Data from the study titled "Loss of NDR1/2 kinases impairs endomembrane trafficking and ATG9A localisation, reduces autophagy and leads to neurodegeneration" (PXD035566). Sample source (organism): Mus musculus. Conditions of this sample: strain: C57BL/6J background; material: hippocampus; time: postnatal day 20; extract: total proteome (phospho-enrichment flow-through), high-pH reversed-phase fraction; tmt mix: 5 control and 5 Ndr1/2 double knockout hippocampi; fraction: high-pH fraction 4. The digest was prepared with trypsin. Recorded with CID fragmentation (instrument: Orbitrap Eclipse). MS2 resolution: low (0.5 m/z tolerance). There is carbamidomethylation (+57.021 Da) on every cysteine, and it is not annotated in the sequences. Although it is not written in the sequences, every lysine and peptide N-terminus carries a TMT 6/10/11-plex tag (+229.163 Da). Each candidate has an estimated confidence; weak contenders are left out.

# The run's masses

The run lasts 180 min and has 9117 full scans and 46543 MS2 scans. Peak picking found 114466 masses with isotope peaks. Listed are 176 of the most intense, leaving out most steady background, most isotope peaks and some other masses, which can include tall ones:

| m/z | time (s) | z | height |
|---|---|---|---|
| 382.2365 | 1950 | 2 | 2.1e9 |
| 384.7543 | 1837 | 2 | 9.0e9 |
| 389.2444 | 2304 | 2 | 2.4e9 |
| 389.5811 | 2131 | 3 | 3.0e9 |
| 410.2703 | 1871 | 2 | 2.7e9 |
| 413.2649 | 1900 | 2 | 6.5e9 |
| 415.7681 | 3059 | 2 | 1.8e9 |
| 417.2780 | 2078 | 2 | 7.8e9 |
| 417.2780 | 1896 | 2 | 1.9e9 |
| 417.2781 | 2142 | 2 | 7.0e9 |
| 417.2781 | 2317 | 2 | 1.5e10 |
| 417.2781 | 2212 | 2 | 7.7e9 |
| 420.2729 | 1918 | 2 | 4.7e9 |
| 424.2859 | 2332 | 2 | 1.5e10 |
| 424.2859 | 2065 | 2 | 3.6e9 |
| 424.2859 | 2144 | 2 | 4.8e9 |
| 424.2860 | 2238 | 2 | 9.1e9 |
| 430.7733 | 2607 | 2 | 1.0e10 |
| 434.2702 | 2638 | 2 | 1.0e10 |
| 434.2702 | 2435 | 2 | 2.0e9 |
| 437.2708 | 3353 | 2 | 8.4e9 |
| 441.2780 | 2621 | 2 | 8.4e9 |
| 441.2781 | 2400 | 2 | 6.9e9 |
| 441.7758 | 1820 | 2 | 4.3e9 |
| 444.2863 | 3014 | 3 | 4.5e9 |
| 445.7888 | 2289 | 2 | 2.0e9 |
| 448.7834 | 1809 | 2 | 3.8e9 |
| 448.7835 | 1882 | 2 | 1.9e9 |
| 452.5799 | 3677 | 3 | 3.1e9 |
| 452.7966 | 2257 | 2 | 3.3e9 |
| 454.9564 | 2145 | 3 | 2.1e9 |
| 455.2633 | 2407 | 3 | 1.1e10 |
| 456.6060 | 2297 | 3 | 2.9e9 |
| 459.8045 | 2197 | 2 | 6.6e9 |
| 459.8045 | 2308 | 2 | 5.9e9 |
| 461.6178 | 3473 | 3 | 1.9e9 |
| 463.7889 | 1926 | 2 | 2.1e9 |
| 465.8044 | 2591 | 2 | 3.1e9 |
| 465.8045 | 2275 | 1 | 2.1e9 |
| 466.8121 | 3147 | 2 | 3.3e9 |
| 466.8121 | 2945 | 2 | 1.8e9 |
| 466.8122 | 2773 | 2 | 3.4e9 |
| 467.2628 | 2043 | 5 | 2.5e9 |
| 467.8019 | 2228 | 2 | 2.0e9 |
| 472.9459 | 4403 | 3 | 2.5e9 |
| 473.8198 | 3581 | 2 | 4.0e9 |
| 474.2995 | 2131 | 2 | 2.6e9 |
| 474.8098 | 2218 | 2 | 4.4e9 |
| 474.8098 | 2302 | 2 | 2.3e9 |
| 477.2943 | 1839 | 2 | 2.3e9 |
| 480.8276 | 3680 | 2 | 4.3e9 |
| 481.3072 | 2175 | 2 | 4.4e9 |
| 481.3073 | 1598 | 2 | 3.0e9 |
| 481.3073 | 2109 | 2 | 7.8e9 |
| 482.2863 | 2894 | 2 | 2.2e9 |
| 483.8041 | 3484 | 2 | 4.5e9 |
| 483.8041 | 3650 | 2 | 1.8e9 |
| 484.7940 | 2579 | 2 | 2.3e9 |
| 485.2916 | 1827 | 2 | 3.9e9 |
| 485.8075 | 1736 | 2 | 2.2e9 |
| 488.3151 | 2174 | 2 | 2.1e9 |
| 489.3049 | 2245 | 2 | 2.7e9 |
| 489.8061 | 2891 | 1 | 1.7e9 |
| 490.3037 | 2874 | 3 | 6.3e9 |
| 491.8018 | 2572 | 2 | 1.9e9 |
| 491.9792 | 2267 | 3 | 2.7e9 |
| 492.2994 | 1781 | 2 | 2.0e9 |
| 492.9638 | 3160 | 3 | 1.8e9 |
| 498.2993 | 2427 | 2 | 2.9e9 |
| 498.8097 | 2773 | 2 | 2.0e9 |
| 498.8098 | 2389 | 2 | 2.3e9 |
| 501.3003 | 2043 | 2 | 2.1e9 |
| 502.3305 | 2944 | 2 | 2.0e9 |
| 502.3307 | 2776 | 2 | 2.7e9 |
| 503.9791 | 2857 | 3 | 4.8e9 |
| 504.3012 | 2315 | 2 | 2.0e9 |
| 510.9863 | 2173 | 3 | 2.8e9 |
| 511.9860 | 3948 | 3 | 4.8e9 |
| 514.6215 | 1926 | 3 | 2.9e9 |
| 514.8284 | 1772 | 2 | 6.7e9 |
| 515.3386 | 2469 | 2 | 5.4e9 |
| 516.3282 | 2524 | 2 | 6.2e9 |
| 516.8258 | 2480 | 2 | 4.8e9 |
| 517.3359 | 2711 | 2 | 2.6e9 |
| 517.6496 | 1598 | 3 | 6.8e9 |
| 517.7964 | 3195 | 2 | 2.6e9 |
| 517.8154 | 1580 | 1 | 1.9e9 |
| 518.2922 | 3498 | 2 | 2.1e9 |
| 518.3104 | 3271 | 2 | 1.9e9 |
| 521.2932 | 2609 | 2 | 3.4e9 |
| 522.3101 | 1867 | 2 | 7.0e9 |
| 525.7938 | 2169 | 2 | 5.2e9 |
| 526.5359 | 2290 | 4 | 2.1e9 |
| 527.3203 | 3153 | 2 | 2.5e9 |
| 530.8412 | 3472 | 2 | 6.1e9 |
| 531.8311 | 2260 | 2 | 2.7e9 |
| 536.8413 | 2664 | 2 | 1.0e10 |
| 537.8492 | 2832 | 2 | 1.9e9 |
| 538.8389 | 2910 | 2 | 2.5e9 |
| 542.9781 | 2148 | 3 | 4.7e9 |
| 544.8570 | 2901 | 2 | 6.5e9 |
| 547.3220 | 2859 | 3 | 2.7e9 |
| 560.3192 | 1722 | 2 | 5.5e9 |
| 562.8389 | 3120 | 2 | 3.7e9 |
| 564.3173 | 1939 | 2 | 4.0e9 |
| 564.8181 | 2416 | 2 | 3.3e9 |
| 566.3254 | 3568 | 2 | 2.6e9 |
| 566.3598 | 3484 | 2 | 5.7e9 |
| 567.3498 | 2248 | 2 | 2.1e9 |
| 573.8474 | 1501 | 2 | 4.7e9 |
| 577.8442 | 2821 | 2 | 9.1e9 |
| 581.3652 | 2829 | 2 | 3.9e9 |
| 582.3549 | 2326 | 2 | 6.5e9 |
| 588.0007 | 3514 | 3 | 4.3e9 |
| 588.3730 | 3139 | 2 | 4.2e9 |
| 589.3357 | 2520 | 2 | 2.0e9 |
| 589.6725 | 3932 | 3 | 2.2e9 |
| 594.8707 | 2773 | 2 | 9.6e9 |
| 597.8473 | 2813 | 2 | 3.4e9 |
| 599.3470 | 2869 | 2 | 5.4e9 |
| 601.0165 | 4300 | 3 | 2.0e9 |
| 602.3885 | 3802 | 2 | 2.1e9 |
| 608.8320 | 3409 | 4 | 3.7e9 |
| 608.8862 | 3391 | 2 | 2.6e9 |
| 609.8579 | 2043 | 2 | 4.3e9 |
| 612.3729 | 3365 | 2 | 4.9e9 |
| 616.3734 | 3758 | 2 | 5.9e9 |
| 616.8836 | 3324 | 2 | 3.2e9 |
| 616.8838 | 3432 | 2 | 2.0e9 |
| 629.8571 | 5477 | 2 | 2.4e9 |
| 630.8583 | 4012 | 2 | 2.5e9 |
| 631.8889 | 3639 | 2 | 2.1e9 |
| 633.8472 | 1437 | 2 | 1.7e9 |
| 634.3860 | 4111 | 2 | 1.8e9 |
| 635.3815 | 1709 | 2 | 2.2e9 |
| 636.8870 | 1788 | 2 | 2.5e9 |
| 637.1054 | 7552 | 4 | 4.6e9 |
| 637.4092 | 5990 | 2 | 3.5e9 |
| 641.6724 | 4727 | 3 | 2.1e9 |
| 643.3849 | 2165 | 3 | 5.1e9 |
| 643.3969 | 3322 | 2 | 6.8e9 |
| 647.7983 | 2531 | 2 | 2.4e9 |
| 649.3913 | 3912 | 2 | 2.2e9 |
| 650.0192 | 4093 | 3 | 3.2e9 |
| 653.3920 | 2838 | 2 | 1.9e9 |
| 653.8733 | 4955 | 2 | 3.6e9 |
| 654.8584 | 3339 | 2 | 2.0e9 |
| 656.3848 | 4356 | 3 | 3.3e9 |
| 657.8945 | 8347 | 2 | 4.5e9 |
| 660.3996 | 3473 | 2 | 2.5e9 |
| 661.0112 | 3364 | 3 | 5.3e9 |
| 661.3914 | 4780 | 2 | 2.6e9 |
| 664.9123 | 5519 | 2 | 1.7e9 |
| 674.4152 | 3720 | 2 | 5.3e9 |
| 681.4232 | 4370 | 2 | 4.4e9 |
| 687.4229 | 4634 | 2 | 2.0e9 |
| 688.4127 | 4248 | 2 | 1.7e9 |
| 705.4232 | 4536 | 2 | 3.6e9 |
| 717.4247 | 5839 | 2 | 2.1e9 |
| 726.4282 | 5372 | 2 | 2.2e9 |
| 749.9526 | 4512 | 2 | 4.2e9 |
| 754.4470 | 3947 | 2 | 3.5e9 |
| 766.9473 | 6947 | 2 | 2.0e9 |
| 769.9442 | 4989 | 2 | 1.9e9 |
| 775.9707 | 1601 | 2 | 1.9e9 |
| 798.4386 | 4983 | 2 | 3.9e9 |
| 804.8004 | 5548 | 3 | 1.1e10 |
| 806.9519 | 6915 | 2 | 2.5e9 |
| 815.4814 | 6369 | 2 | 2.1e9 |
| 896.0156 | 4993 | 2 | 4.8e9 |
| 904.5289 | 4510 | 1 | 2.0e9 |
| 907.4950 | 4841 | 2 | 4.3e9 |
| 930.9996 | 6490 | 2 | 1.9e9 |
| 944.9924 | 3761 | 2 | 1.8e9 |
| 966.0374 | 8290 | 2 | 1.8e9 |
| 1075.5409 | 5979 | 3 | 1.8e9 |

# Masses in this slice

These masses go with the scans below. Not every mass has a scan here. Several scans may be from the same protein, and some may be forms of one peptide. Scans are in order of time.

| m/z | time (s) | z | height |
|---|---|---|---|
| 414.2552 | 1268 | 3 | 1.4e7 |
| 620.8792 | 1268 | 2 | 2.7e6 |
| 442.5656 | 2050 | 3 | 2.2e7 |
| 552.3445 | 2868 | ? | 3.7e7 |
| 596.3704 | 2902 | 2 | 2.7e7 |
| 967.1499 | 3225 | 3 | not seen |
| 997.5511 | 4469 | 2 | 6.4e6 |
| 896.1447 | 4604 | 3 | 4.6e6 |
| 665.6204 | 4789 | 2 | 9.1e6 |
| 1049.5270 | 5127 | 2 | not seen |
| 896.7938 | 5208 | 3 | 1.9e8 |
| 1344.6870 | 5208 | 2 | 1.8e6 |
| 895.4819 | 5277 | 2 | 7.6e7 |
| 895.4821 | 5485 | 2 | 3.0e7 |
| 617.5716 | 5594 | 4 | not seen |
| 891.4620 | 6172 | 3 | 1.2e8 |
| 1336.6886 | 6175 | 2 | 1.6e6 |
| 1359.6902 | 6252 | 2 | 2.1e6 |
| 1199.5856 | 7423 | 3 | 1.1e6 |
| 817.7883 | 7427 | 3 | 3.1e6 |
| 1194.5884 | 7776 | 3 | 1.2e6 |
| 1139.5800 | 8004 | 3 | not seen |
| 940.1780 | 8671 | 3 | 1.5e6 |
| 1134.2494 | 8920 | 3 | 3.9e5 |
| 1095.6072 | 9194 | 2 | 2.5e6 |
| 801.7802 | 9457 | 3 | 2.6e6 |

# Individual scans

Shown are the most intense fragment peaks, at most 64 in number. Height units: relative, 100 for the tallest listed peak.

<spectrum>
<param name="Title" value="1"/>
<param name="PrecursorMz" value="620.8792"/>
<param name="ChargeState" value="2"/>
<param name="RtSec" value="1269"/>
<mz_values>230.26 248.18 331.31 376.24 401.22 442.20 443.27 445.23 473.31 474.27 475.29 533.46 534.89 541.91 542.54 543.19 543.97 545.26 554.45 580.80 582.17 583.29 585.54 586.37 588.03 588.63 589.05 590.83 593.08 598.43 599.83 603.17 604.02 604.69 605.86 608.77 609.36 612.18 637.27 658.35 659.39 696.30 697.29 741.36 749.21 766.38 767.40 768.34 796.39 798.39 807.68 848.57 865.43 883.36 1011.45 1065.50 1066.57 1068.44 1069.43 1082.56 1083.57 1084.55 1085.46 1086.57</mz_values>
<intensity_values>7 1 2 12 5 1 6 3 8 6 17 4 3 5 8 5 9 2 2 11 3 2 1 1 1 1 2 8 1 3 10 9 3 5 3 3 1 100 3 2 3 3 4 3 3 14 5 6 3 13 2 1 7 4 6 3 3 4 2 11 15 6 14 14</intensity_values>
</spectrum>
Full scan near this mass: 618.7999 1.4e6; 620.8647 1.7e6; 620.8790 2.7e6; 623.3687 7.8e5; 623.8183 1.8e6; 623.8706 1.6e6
Annotated peaks:
  376.24 y1
  475.29 y2
  741.36 y4
  798.39 y5
  443.27 b2
  637.27 b4
  766.38 b5
  865.43 b6
  612.18 parent-H2O^2
  767.40 b5 13C
Peptide call: GRGHEVK
Match confidence: 0.98

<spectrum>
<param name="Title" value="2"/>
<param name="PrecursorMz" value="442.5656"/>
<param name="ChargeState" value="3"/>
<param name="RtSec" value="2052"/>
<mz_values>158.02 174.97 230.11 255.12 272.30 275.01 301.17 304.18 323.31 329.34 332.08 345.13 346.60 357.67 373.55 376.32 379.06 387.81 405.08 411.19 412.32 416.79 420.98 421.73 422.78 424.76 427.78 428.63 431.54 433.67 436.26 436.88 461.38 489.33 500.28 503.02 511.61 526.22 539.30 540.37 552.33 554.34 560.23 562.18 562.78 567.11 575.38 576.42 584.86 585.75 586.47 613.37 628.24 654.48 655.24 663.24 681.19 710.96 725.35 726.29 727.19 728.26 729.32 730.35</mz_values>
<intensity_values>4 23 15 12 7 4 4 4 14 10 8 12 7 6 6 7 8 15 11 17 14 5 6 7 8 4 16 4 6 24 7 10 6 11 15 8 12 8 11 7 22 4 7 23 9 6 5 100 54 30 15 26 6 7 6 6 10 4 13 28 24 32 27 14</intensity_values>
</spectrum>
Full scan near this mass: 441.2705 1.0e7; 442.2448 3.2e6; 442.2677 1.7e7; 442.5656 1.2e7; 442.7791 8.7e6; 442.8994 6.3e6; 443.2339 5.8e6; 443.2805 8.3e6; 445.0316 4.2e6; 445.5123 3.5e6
Annotated peaks:
  174.97 y1
  304.18 y2
  405.08 y3
  552.33 y4
  681.19 y5
  329.34 b1
  489.33 b2
  323.31 b3^2
  387.81 b4^2
  576.42 b7^2
  301.17 a1
  436.88 parent-H2O^3
Peptide call: VCREFTER
Match confidence: 0.99

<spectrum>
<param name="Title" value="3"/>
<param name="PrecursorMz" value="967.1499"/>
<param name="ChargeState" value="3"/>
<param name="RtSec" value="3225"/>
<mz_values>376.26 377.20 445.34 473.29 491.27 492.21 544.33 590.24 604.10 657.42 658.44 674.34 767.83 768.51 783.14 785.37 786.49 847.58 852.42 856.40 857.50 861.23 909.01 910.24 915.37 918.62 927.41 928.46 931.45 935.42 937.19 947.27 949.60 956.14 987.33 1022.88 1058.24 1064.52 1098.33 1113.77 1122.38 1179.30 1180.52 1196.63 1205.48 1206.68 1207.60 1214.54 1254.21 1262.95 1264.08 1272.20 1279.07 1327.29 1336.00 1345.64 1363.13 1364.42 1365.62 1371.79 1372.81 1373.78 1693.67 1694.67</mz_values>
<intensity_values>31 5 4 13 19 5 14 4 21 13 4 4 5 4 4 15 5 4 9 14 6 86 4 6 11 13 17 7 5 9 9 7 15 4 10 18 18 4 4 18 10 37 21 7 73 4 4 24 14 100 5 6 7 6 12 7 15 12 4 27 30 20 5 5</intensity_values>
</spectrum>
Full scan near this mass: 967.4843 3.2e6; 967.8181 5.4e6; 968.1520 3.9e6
Annotated peaks:
  376.26 y1
  491.27 y2
  604.10 y8^2
  767.83 y11^2
  918.62 y14^2
  987.33 y15^2
  1022.88 y16^2
  1058.24 y17^2
  1122.38 y18^2
  1214.54 y20^2
  544.33 b3
  657.42 b4
  785.37 b5
  856.40 b6
  927.41 b7
  1064.52 b8
  590.24 b9^2
  783.14 b13^2
  1693.67 b14
  847.58 b14^2
  1098.33 b18^2
  1205.48 b20^2
  1262.95 b21^2
  674.34 b11-H2O^2
  445.34 a2
  473.29 b2 or y2-H2O
  861.23 y13^2 or y5
  377.20 y1 13C
  492.21 y2 13C
  658.44 b4 13C
  786.49 b5 13C
  857.50 b6 13C
  928.46 b7 13C
  1694.67 b14 13C
Peptide call: NEAIQAAHDSVAQEGQCRVDDK
Match confidence: 0.99

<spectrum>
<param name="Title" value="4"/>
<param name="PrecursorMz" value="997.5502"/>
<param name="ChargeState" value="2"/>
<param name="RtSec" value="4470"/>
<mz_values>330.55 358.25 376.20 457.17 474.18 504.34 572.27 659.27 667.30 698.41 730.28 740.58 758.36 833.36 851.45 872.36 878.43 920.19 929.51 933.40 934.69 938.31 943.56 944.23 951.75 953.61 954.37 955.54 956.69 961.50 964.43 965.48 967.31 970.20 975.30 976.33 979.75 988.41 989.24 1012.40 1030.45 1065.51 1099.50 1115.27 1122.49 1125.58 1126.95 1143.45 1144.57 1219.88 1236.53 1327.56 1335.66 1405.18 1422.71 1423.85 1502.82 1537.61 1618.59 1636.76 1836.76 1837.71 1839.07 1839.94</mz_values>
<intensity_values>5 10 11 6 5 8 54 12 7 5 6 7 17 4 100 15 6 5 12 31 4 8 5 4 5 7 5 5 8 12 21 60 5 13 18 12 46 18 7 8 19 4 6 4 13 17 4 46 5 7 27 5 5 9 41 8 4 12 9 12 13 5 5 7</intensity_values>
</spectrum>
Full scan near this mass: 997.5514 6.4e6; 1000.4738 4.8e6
Annotated peaks:
  376.20 y1
  504.34 y2
  667.30 y3
  851.45 y5
  964.43 y6
  1065.51 y7
  1122.49 y8
  1236.53 y9
  1335.66 y10
  1422.71 y11
  1537.61 y12
  1636.76 y13
  358.25 b1
  457.17 b2
  572.27 b3
  659.27 b4
  758.36 b5
  872.36 b6
  929.51 b7
  1030.45 b8
  1143.45 b9
  1327.56 b11
  833.36 y5-H2O
  1012.40 b8-H2O
  1125.58 b9-H2O
  730.28 a5
  988.41 parent-H2O^2
  1144.57 b9 13C
  1423.85 y11 13C
Peptide call: QVDSVNGTLPSYQK
Match confidence: 0.99

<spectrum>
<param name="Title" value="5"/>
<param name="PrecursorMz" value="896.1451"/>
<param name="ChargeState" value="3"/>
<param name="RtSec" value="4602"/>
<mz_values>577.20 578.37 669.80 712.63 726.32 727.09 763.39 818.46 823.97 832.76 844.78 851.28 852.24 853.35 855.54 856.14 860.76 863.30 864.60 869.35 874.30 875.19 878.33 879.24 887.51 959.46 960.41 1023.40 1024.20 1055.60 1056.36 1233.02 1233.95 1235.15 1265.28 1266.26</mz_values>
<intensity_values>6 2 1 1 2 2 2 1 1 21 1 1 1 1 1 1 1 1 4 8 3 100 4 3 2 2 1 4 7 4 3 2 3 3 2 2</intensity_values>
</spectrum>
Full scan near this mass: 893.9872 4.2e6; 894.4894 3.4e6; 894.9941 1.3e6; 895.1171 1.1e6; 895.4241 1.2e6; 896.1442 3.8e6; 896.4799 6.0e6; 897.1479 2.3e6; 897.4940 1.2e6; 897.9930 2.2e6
Annotated peaks:
  577.20 y3
  1023.40 y7
  726.32 b12^2
  832.76 b14^2
  1055.60 b18^2
  578.37 y3 13C
Peptide call: EGQGNLPVRGTIPDM[Oxidation]IADSNK
Match confidence: 0.90

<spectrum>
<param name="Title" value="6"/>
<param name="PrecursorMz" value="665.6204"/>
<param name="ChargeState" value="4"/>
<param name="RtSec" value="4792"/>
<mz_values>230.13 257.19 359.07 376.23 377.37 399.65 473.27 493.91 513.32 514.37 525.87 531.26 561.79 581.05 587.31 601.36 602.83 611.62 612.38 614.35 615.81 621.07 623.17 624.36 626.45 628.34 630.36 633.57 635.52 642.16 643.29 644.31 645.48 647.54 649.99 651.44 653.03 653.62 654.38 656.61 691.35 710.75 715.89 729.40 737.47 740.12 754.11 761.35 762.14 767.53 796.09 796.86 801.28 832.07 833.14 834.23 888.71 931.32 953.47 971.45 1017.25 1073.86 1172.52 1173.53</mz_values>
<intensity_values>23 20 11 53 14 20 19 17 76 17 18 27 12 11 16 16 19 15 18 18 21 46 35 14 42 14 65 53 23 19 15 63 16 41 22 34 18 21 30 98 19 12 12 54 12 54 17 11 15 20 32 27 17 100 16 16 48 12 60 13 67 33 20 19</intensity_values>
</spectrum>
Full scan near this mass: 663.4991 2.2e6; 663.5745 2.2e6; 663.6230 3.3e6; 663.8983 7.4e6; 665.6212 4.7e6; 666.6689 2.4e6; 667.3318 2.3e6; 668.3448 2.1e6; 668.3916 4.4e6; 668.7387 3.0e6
Annotated peaks:
  376.23 y1
  513.32 y2
  257.19 y2^2
  626.45 y3
  767.53 y17^3
  359.07 b1
  628.34 b3
  740.12 b10^2
  832.07 b12^2
  888.71 b13^2
  953.47 b14^2
  1017.25 b15^2
  1073.86 b16^2
  737.47 y4-NH3
  377.37 y1 13C
  514.37 y2 13C
Peptide call: ELRESYNTQQLALEQLHK at M+1
Match confidence: 0.85
Lower-ranked matches: ELRESYN[Deamidated]TQQLALEQLHK [0.10]
Either deamidation, or the instrument picked a heavier isotope.

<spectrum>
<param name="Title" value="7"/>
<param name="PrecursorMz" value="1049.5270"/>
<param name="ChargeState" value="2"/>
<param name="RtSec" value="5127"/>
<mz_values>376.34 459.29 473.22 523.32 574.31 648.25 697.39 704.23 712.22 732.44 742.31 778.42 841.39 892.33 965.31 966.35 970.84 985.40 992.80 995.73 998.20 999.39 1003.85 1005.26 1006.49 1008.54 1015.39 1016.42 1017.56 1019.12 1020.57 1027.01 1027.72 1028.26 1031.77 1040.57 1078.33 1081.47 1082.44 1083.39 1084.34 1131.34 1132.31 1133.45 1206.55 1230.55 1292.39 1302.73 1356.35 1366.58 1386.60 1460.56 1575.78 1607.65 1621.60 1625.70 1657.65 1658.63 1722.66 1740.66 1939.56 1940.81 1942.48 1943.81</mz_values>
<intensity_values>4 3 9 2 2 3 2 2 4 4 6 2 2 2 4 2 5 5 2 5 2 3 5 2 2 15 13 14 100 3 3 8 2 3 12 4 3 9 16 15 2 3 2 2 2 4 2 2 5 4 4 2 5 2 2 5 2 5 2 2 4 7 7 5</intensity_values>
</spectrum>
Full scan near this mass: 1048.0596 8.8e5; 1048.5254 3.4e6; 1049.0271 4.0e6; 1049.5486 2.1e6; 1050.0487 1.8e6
Annotated peaks:
  376.34 y1
  473.22 y2
  778.42 y5
  1020.57 y7
  704.23 b4
  965.31 b6
  1078.33 b7
  1206.55 b8
  1625.70 b12
  1722.66 b13
  1230.55 y9-NH3
  732.44 y11-H2O^2
  1302.73 b9-H2O
  1607.65 b12-H2O
  1040.57 parent-H2O^2
  966.35 b6 13C
Peptide call: EEESFNIQNSMSPK
Match confidence: 0.90

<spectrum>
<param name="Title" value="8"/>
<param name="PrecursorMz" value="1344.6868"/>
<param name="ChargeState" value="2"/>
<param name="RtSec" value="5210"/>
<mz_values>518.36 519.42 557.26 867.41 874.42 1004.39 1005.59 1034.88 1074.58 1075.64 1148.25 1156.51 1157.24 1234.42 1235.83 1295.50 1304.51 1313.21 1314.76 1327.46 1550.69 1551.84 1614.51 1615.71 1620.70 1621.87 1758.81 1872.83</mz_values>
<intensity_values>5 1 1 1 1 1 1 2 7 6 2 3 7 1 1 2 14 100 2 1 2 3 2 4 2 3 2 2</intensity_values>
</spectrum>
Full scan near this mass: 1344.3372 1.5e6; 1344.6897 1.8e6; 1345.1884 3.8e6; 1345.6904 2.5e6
Annotated peaks:
  518.36 y3
  874.42 y6
  1074.58 y8
  1034.88 y18^2
  1156.51 y20^2
  519.42 y3 13C
Peptide call: M[Oxidation]PFPVNHGASSEDSLLQDAAK
Match confidence: 0.90

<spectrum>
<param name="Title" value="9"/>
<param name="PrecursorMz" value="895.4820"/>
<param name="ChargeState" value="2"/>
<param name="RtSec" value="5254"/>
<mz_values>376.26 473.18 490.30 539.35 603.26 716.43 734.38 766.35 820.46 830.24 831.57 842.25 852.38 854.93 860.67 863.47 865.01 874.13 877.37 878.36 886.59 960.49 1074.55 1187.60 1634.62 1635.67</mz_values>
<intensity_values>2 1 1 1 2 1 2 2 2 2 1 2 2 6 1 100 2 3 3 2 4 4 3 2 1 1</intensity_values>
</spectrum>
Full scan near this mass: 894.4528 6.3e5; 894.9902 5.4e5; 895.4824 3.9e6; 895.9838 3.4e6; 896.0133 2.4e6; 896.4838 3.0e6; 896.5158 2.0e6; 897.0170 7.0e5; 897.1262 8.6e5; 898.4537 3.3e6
Annotated peaks:
  376.26 y1
  490.30 y2
  734.38 y4
  863.47 y5
  960.49 y6
  1074.55 y7
  603.26 b3
  886.59 parent-H2O^2
Peptide call: PM[Oxidation]EINPEMLNK
Match confidence: 0.90
Lower-ranked matches: P[Oxidation]MEINPEMLNK [0.05]
Positional isomers that this scan does not fully resolve.

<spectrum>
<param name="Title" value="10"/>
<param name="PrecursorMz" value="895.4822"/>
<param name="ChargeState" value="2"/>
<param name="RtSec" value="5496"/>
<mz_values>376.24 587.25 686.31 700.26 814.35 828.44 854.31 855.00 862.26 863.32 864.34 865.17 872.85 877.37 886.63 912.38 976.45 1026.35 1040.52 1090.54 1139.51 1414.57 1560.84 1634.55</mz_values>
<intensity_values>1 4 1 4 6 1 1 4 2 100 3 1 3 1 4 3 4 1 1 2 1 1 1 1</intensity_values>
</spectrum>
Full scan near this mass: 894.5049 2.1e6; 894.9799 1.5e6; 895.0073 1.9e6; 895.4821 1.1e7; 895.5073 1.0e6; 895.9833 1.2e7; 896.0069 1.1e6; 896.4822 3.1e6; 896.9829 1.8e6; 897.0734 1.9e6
Annotated peaks:
  376.24 y1
  976.45 y6
  1090.54 y7
  587.25 b3
  700.26 b4
  814.35 b5
  1040.52 b7
  1414.57 b10
  886.63 parent-H2O^2
Peptide call: PMEINPEM[Oxidation]LNK
Match confidence: 0.90

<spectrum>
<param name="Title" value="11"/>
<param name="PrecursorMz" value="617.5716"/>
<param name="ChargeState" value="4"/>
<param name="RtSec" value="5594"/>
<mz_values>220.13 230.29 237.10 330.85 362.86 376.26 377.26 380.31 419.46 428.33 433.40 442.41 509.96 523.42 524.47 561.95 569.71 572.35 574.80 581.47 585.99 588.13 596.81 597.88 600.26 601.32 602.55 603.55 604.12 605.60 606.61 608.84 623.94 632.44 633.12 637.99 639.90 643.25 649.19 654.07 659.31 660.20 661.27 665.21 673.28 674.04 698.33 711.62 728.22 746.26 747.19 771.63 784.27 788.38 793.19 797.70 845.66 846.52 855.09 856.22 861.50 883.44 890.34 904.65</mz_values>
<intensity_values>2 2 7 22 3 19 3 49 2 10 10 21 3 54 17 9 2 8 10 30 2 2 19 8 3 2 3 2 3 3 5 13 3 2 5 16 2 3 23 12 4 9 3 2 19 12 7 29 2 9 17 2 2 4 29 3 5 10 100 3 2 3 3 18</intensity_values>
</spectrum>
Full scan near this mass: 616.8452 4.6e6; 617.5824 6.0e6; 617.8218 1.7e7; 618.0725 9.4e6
Annotated peaks:
  376.26 y1
  523.42 y2
  660.20 y3
  330.85 y3^2
  380.31 y4^2
  561.95 y7^2
  654.07 y9^2
  711.62 y10^2
  793.19 y11^2
  861.50 y12^2
  574.80 y12^3
  572.35 b3
  659.31 b4
  746.26 b5
  883.44 b6
  442.41 b6^2
  581.47 b8^2
  637.99 b9^2
  673.28 b10^2
  747.19 b11^2
  855.09 b13^2
  904.65 b14^2
  649.19 b15^3
  377.26 y1 13C
  524.47 y2 13C
  661.27 y3 13C
Peptide call: VNESSHYDLAFTDVHFK
Match confidence: 0.99

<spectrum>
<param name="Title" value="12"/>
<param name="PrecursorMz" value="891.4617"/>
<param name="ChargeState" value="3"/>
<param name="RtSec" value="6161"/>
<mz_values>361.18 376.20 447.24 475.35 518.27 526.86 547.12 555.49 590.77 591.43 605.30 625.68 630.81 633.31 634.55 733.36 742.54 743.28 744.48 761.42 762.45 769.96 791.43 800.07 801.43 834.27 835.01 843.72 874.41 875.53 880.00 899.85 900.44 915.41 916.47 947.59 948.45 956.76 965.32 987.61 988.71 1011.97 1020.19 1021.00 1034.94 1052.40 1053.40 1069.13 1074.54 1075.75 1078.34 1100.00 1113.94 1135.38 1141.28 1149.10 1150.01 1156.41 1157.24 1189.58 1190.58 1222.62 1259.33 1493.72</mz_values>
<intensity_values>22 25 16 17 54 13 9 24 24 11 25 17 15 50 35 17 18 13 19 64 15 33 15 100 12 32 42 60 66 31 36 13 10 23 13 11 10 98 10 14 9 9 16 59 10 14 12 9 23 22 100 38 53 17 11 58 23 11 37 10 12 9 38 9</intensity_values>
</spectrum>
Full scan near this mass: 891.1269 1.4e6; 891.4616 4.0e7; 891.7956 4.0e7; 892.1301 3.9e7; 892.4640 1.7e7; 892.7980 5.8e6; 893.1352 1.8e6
Compared with scan 8, this peptide measures about 16.00 Da lighter. Shared peaks include scan 8's y3, y6, y8, y18^2 and y20^2.
Annotated peaks:
  376.20 y1
  447.24 y2
  518.27 y3
  633.31 y4
  761.42 y5
  874.41 y6
  987.61 y7
  1074.54 y8
  1189.58 y9
  1034.94 y18^2
  1156.41 y20^2
  361.18 b1
  605.30 b3
  801.43 b5
  915.41 b6
  1052.40 b7
  526.86 b7^2
  555.49 b8^2
  590.77 b9^2
  742.54 b12^2
  800.07 b13^2
  843.72 b14^2
  899.85 b15^2
  956.76 b16^2
  1021.00 b17^2
  1078.34 b18^2
  1113.94 b19^2
  1149.10 b20^2
  947.59 b16-H2O^2
  1069.13 b18-H2O^2
  1011.97 b17-NH3^2 or b17-H2O^2
  762.45 y5 13C
  875.53 y6 13C
  916.47 b6 13C
  988.71 y7 13C
  1053.40 b7 13C
Peptide call: MPFPVNHGASSEDSLLQDAAK
Match confidence: 0.99

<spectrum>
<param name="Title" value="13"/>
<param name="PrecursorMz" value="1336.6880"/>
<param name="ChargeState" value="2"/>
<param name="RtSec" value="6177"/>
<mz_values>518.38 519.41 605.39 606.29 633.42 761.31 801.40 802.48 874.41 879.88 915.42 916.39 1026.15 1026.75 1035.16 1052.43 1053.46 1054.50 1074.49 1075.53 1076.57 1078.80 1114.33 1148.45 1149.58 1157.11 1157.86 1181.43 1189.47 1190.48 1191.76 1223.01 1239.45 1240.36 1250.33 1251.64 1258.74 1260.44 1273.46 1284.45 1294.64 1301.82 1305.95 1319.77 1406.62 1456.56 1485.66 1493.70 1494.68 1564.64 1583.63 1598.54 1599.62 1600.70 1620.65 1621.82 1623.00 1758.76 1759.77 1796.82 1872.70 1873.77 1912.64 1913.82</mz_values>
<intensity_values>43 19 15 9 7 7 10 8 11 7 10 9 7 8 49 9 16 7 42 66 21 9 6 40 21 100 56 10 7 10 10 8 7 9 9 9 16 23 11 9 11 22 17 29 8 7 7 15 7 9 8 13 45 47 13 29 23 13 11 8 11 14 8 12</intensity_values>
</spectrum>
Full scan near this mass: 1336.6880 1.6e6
Same neutral mass as scan 12, at another charge and at about the same time. The peaks in common include scan 12's b6, b7, y3, y4, y5, y6, y8 and y9.
Annotated peaks:
  518.38 y3
  633.42 y4
  761.31 y5
  874.41 y6
  1074.49 y8
  1189.47 y9
  1620.65 y14
  879.88 y15^2
  605.39 b3
  801.40 b5
  915.42 b6
  1052.43 b7
  1598.54 b13
  519.41 y3 13C
Peptide call: MPFPVNHGASSEDSLLQDAAK
Match confidence: 0.99

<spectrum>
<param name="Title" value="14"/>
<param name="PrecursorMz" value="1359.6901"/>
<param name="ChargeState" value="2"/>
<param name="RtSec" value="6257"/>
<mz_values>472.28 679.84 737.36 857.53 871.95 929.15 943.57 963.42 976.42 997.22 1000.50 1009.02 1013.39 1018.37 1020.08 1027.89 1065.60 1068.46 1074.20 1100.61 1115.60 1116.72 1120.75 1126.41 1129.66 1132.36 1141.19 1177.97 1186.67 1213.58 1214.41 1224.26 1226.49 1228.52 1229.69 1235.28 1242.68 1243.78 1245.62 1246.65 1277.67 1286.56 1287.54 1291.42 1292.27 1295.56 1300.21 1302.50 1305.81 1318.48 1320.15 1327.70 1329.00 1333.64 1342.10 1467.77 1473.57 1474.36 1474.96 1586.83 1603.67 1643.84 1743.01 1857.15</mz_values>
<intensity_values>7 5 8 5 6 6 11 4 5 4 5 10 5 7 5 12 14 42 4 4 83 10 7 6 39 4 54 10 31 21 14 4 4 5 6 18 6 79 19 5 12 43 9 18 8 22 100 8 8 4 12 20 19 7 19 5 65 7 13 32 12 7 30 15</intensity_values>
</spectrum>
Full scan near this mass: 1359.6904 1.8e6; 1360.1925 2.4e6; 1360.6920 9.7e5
Annotated peaks:
  976.42 y8
  1132.36 y10
  1245.62 y11
  1603.67 y14
  472.28 b2
  943.57 b5
  1000.50 b6
  1115.60 b7
  1243.78 b8
  1473.57 b10
  737.36 b10^2
  1586.83 b11
  1643.84 b12
  1743.01 b13
  871.95 b13^2
  1857.15 b14
  929.15 b14^2
  1009.02 b15^2
  1065.60 b16^2
  1129.66 b17^2
  1186.67 b18^2
  1300.21 b20^2
  1228.52 y11-NH3
  1226.49 b8-NH3
  1116.72 b7 13C
  1246.65 y11 13C
Peptide call: LEGGKGDQDDLGVNCLQNNLT
Match confidence: 0.99

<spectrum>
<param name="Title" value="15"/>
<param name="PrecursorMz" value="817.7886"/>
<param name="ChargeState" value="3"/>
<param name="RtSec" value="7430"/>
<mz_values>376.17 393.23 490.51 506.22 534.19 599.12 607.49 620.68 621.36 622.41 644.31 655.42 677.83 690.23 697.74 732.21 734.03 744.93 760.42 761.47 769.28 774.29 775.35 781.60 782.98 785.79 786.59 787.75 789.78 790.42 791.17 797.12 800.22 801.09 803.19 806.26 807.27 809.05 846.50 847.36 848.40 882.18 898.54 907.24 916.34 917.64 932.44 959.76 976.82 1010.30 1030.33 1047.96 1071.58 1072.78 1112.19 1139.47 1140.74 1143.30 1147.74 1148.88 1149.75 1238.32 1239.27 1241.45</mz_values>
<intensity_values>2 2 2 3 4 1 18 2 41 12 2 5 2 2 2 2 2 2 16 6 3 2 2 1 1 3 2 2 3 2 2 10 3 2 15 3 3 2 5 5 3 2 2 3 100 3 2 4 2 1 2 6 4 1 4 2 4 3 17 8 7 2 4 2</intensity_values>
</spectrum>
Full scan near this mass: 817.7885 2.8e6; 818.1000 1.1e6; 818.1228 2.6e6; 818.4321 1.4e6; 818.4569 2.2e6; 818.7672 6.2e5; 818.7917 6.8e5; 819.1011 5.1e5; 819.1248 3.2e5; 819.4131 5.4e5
Annotated peaks:
  534.19 y3
  760.42 y5
  607.49 y9^2
  803.19 y12^2
  916.34 y14^2
  393.23 b1
  506.22 b2
  621.36 b3
  847.36 b5
  846.50 b12^2
  959.76 b14^2
  622.41 b3 13C
  761.47 y5 13C
  848.40 b5 13C
Peptide call: YLDPEYIDRIAIPEASK
Match confidence: 0.99

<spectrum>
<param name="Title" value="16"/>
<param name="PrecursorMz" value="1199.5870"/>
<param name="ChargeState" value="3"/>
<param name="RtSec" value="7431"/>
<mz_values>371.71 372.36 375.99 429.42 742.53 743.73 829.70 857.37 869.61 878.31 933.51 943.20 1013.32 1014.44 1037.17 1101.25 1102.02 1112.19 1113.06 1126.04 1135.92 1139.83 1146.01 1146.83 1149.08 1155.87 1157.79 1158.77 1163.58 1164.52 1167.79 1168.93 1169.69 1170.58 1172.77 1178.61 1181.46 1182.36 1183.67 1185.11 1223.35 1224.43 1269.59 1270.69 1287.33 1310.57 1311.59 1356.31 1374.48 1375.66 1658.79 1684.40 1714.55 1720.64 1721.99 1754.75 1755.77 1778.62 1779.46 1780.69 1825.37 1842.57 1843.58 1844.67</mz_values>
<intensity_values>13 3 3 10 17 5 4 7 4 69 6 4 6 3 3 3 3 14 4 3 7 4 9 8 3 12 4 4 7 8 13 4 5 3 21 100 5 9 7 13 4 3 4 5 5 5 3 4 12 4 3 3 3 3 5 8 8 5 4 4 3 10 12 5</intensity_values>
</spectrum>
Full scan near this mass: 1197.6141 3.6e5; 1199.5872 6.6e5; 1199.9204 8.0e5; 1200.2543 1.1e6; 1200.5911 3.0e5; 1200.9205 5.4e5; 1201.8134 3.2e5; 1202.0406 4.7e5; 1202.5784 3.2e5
Annotated peaks:
  375.99 y1
  742.53 y4
  371.71 y4^2
  857.37 y5
  429.42 y5^2
  1182.36 y8
  1269.59 y9
  1754.75 y13
  878.31 y13^2
  1112.19 y17^2
  1101.25 b7
  1287.33 b8
  1374.48 b9
  1842.57 b13
  1356.31 b9-H2O
  1164.52 b17^2 or y8-H2O
  1375.66 b9 13C
  1755.77 y13 13C
  1843.58 b13 13C
Peptide call: GM[Oxidation]CEQSYWSPLEEPPYQSPLDDPLRK
Match confidence: 0.90

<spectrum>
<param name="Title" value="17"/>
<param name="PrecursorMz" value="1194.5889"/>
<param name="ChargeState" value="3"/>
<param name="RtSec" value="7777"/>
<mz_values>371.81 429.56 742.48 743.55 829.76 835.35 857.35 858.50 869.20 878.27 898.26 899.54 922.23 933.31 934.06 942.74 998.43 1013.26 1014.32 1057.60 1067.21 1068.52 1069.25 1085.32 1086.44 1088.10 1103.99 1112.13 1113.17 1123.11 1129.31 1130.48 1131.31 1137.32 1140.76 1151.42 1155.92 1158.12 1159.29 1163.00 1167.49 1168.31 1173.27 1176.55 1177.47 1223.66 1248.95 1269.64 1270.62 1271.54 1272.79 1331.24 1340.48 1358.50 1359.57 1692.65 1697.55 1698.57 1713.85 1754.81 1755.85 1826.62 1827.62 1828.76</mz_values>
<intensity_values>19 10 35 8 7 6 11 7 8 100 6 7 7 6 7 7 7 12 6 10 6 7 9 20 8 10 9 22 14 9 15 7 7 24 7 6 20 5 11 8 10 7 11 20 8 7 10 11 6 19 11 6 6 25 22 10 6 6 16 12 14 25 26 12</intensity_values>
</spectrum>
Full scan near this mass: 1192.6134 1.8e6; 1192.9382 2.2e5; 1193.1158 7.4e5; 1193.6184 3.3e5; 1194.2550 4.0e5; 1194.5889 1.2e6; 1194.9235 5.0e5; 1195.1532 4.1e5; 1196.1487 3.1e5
Annotated peaks:
  742.48 y4
  371.81 y4^2
  857.35 y5
  1269.64 y9
  1754.81 y13
  878.27 y13^2
  942.74 y14^2
  1112.13 y17^2
  1155.92 y18^2
  835.35 b5
  922.23 b6
  1085.32 b7
  1271.54 b8
  1358.50 b9
  1697.55 b12
  1826.62 b13
  1068.52 y7-NH3
  933.31 y14-H2O^2
  1067.21 b7-H2O
  1340.48 b9-H2O
  869.20 y13-H2O^2 or y13-NH3^2
  1248.95 y19^2 or b19^2
  743.55 y4 13C
  858.50 y5 13C
  1086.44 b7 13C
  1270.62 y9 13C
  1359.57 b9 13C
  1698.57 b12 13C
  1755.85 y13 13C
  1827.62 b13 13C
Peptide call: GMCEQSYWSPLEEPPYQSPLDDPLRK at M+1
Match confidence: 0.90

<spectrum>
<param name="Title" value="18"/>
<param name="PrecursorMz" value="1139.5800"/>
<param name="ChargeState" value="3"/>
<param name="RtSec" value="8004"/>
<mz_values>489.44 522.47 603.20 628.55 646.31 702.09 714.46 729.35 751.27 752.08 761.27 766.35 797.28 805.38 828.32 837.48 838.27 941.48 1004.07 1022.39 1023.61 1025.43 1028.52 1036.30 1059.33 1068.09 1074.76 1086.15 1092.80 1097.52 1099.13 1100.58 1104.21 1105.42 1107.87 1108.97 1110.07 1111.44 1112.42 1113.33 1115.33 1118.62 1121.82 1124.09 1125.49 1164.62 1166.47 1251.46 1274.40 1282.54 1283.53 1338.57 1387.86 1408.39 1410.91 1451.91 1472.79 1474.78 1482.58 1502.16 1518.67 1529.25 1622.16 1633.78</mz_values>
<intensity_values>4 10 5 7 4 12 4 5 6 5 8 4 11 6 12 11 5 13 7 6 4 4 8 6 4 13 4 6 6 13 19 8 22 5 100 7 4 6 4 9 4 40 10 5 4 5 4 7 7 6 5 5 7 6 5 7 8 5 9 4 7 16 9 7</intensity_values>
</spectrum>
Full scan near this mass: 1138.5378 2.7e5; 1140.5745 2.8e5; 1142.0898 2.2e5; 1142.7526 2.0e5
Annotated peaks:
  603.20 y4
  766.35 y5
  1022.39 y7
  1282.54 y9
  522.47 b5^2
  628.55 b7^2
  702.09 b8^2
  837.48 b11^2
  1004.07 b14^2
  1068.09 b15^2
  1529.25 b22^2
  1622.16 b23^2
  1283.53 y9 13C
Peptide call: DKEPDVLFVGDSM[Oxidation]VQLM[Oxidation]QQYEIWR
Match confidence: 0.99

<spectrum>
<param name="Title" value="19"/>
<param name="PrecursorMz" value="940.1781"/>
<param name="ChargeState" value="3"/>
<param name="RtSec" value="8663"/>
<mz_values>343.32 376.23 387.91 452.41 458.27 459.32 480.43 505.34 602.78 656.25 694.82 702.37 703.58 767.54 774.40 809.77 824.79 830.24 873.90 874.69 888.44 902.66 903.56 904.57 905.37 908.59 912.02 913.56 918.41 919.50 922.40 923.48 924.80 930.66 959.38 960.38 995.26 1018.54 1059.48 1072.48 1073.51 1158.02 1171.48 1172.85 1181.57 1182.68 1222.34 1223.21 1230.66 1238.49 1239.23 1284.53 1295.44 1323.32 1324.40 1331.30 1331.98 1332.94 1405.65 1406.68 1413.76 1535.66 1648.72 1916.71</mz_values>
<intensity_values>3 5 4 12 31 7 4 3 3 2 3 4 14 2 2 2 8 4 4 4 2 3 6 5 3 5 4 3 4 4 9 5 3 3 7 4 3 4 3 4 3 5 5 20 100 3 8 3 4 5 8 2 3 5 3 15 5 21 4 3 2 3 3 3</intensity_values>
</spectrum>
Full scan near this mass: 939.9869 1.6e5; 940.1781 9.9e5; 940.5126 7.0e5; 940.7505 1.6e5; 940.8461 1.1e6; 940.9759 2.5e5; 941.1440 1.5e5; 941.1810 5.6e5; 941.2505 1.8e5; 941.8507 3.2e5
Annotated peaks:
  376.23 y1
  505.34 y2
  774.40 y4
  387.91 y4^2
  903.56 y5
  452.41 y5^2
  1018.54 y6
  602.78 y8^2
  1405.65 y10
  703.58 y10^2
  824.79 y12^2
  873.90 y13^2
  930.66 y14^2
  995.26 y15^2
  1181.57 y18^2
  1238.49 y19^2
  343.32 b1
  458.27 b2
  702.37 b4
  830.24 b5
  959.38 b6
  1072.48 b7
  1171.48 b8
  1284.53 b9
  1413.76 b10
  1222.34 b19^2
  922.40 y14-NH3^2
  1172.85 y18-NH3^2
  459.32 b2 13C
  960.38 b6 13C
  1073.51 b7 13C
  1406.68 y10 13C
Peptide call: LDPFQELVLESNSVDELREK
Match confidence: 0.99

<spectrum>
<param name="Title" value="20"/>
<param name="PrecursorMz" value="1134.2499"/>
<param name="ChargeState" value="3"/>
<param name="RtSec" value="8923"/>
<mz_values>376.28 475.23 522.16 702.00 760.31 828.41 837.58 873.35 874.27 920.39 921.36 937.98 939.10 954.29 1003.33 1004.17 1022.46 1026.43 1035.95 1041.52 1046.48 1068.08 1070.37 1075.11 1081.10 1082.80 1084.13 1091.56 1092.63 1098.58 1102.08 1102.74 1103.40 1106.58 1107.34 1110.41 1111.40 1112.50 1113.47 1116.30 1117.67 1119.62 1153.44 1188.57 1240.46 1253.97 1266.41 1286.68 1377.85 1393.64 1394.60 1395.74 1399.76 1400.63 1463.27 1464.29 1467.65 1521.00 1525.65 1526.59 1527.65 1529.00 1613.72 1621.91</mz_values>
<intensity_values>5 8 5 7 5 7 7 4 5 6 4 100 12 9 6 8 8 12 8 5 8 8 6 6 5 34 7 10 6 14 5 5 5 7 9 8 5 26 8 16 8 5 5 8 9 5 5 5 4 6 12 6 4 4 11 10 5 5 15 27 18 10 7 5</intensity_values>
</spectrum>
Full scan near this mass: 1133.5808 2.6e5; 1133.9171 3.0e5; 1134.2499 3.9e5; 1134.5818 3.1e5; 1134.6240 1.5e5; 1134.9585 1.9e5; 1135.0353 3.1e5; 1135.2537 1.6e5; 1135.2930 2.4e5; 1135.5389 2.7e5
Relative to scan 18, this peptide measures about 15.99 Da lighter. The peaks in common include scan 18's b8^2, b11^2, b14^2, b15^2 and y7. Moved by the same mass, divided by the ion's charge: that scan's b22^2 to 1521.00, b23^2 to 1613.72.
Annotated peaks:
  1022.46 y7
  1153.44 y8
  1394.60 y10
  1529.00 y23^2
  702.00 b8^2
  837.58 b11^2
  954.29 b13^2
  1004.17 b14^2
  1068.08 b15^2
  1399.76 b20^2
  1521.00 b22^2
  1613.72 b23^2
  1026.43 b5-NH3
  1395.74 y10 13C
Peptide call: DKEPDVLFVGDSM[Oxidation]VQLMQQYEIWR
Match confidence: 0.99

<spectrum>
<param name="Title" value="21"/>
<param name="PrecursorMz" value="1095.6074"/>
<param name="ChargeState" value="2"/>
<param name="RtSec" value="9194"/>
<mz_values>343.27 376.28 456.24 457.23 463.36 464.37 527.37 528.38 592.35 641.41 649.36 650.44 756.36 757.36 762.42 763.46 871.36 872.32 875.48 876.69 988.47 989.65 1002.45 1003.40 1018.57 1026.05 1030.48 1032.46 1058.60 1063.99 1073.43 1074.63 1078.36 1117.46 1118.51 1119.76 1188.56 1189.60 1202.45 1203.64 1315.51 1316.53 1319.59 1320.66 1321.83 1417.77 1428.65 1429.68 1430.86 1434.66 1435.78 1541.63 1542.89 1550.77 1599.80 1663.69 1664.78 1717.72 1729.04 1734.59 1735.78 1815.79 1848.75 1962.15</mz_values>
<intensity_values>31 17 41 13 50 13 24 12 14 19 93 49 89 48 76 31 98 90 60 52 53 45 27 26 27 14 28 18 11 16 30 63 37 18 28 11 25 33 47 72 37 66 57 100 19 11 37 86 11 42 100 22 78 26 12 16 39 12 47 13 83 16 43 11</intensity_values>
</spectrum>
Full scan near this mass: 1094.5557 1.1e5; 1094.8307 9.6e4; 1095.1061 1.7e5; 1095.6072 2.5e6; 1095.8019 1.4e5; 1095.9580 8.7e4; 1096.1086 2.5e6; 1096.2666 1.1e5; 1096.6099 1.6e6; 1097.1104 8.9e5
Annotated peaks:
  376.28 y1
  463.36 y2
  592.35 y3
  649.36 y4
  762.42 y5
  875.48 y6
  988.47 y7
  1117.46 y8
  1188.56 y9
  1319.59 y10
  1434.66 y11
  1663.69 y13
  1734.59 y14
  343.27 b1
  456.24 b2
  527.37 b3
  641.41 b4
  756.36 b5
  871.36 b6
  1002.45 b7
  1073.43 b8
  1202.45 b9
  1315.51 b10
  1428.65 b11
  1541.63 b12
  1417.77 y11-NH3
  1717.72 y14-NH3
  457.23 b2 13C
  464.37 y2 13C
  650.44 y4 13C
  757.36 b5 13C
  763.46 y5 13C
Peptide call: LIANDDMAELLLGESK
Match confidence: 0.99

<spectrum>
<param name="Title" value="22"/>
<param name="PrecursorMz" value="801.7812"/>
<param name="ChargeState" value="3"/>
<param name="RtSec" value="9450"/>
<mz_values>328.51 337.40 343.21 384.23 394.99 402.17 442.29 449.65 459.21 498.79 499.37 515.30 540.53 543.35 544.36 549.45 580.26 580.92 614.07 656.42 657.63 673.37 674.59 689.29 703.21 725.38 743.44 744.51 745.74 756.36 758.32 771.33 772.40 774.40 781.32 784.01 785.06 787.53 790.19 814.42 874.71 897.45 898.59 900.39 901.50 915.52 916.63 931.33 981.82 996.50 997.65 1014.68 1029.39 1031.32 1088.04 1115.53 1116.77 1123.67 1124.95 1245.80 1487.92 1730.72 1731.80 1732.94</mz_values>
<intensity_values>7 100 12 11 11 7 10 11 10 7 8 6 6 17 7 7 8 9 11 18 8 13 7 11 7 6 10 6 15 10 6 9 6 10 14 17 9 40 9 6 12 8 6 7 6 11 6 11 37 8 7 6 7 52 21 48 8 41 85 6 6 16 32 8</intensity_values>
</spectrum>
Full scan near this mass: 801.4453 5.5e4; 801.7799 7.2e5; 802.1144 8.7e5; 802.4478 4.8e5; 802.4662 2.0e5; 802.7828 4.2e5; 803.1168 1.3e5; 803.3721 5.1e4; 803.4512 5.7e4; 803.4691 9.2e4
Annotated peaks:
  402.17 y3
  673.37 y6
  337.40 y6^2
  394.99 y7^2
  459.21 y8^2
  580.26 y10^2
  874.71 y16^2
  931.33 y17^2
  981.82 y18^2
  1031.32 y19^2
  343.21 b1
  442.29 b2
  543.35 b3
  656.42 b4
  743.44 b5
  814.42 b6
  915.52 b7
  1014.68 b8
  384.23 y3-H2O
  771.33 y7-NH3
  900.39 y8-NH3
  1029.39 y9-NH3
  725.38 b5-H2O
  897.45 b7-H2O
  996.50 b8-H2O
  614.07 b10-H2O^2
  515.30 a3
  1115.53 b19^2 or b9
  544.36 b3 13C
  898.59 b7-H2O 13C
  916.63 b7 13C
  997.65 b8-H2O 13C
Peptide call: LVTLSATVTELEEDLGTARR
Match confidence: 0.99

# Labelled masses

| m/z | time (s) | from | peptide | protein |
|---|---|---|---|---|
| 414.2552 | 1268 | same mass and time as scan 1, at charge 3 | GRGHEVK | Sdr39u1 |
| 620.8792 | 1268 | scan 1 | GRGHEVK | Sdr39u1 |
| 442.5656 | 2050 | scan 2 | VCREFTER | Uchl1 |
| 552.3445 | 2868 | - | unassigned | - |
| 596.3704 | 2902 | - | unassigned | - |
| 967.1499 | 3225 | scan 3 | NEAIQAAHDSVAQEGQCRVDDK | Uchl1 |
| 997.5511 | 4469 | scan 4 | QVDSVNGTLPSYQK | Itsn2 |
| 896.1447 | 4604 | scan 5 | EGQGNLPVRGTIPDM[Oxidation]IADSNK | Nae1 |
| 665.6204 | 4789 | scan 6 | ELRESYNTQQLALEQLHK at M+1 | Itsn2 |
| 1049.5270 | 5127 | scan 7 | EEESFNIQNSMSPK | Cspg5 |
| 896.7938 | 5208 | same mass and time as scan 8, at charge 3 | M[Oxidation]PFPVNHGASSEDSLLQDAAK | Uchl1 |
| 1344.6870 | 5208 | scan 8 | M[Oxidation]PFPVNHGASSEDSLLQDAAK | Uchl1 |
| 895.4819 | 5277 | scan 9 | PM[Oxidation]EINPEMLNK (site uncertain) | Uchl1 |
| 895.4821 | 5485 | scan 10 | PMEINPEM[Oxidation]LNK | Uchl1 |
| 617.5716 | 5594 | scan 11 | VNESSHYDLAFTDVHFK | Tpp2 |
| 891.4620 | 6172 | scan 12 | MPFPVNHGASSEDSLLQDAAK | Uchl1 |
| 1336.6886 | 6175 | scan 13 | MPFPVNHGASSEDSLLQDAAK | Uchl1 |
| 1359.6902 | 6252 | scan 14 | LEGGKGDQDDLGVNCLQNNLT | Cspg5 |
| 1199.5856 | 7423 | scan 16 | GM[Oxidation]CEQSYWSPLEEPPYQSPLDDPLRK | Ttc7b |
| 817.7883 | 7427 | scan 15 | YLDPEYIDRIAIPEASK | Dctn3 |
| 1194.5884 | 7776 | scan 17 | GMCEQSYWSPLEEPPYQSPLDDPLRK at M+1 | Ttc7b |
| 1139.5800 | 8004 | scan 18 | DKEPDVLFVGDSM[Oxidation]VQLM[Oxidation]QQYEIWR | Pafah1b2 |
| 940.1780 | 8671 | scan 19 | LDPFQELVLESNSVDELREK | Usp47 |
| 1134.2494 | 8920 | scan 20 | DKEPDVLFVGDSM[Oxidation]VQLMQQYEIWR | Pafah1b2 |
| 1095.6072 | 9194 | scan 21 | LIANDDMAELLLGESK | Ttc7b |
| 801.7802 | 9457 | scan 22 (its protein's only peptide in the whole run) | LVTLSATVTELEEDLGTARR | Ppfia4 (rests on one peptide) |

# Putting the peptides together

- Scans 2, 3, 8, 9, 10, 12 and 13: 4 peptides of Ubiquitin carboxyl-terminal hydrolase isozyme L1 (Uchl1, Q9R0P9). These scans cover residues 5-15, 136-157 and 179-207 of its 223 residues.
- Scans 4 and 6: 2 peptides of Intersectin-2 (Itsn2, Q9Z0R6). These scans cover residues 337-350 and 623-640 of its 1659 residues.
- Scans 7 and 14: 2 peptides of Chondroitin sulfate proteoglycan 5 (Cspg5, Q71M36). These scans cover residues 532-566 of its 566 residues.
- Scans 16, 17 and 21: 2 peptides of Tetratricopeptide repeat protein 7B (Ttc7b, E9Q6P5). These scans cover residues 37-52 and 272-297 of its 843 residues.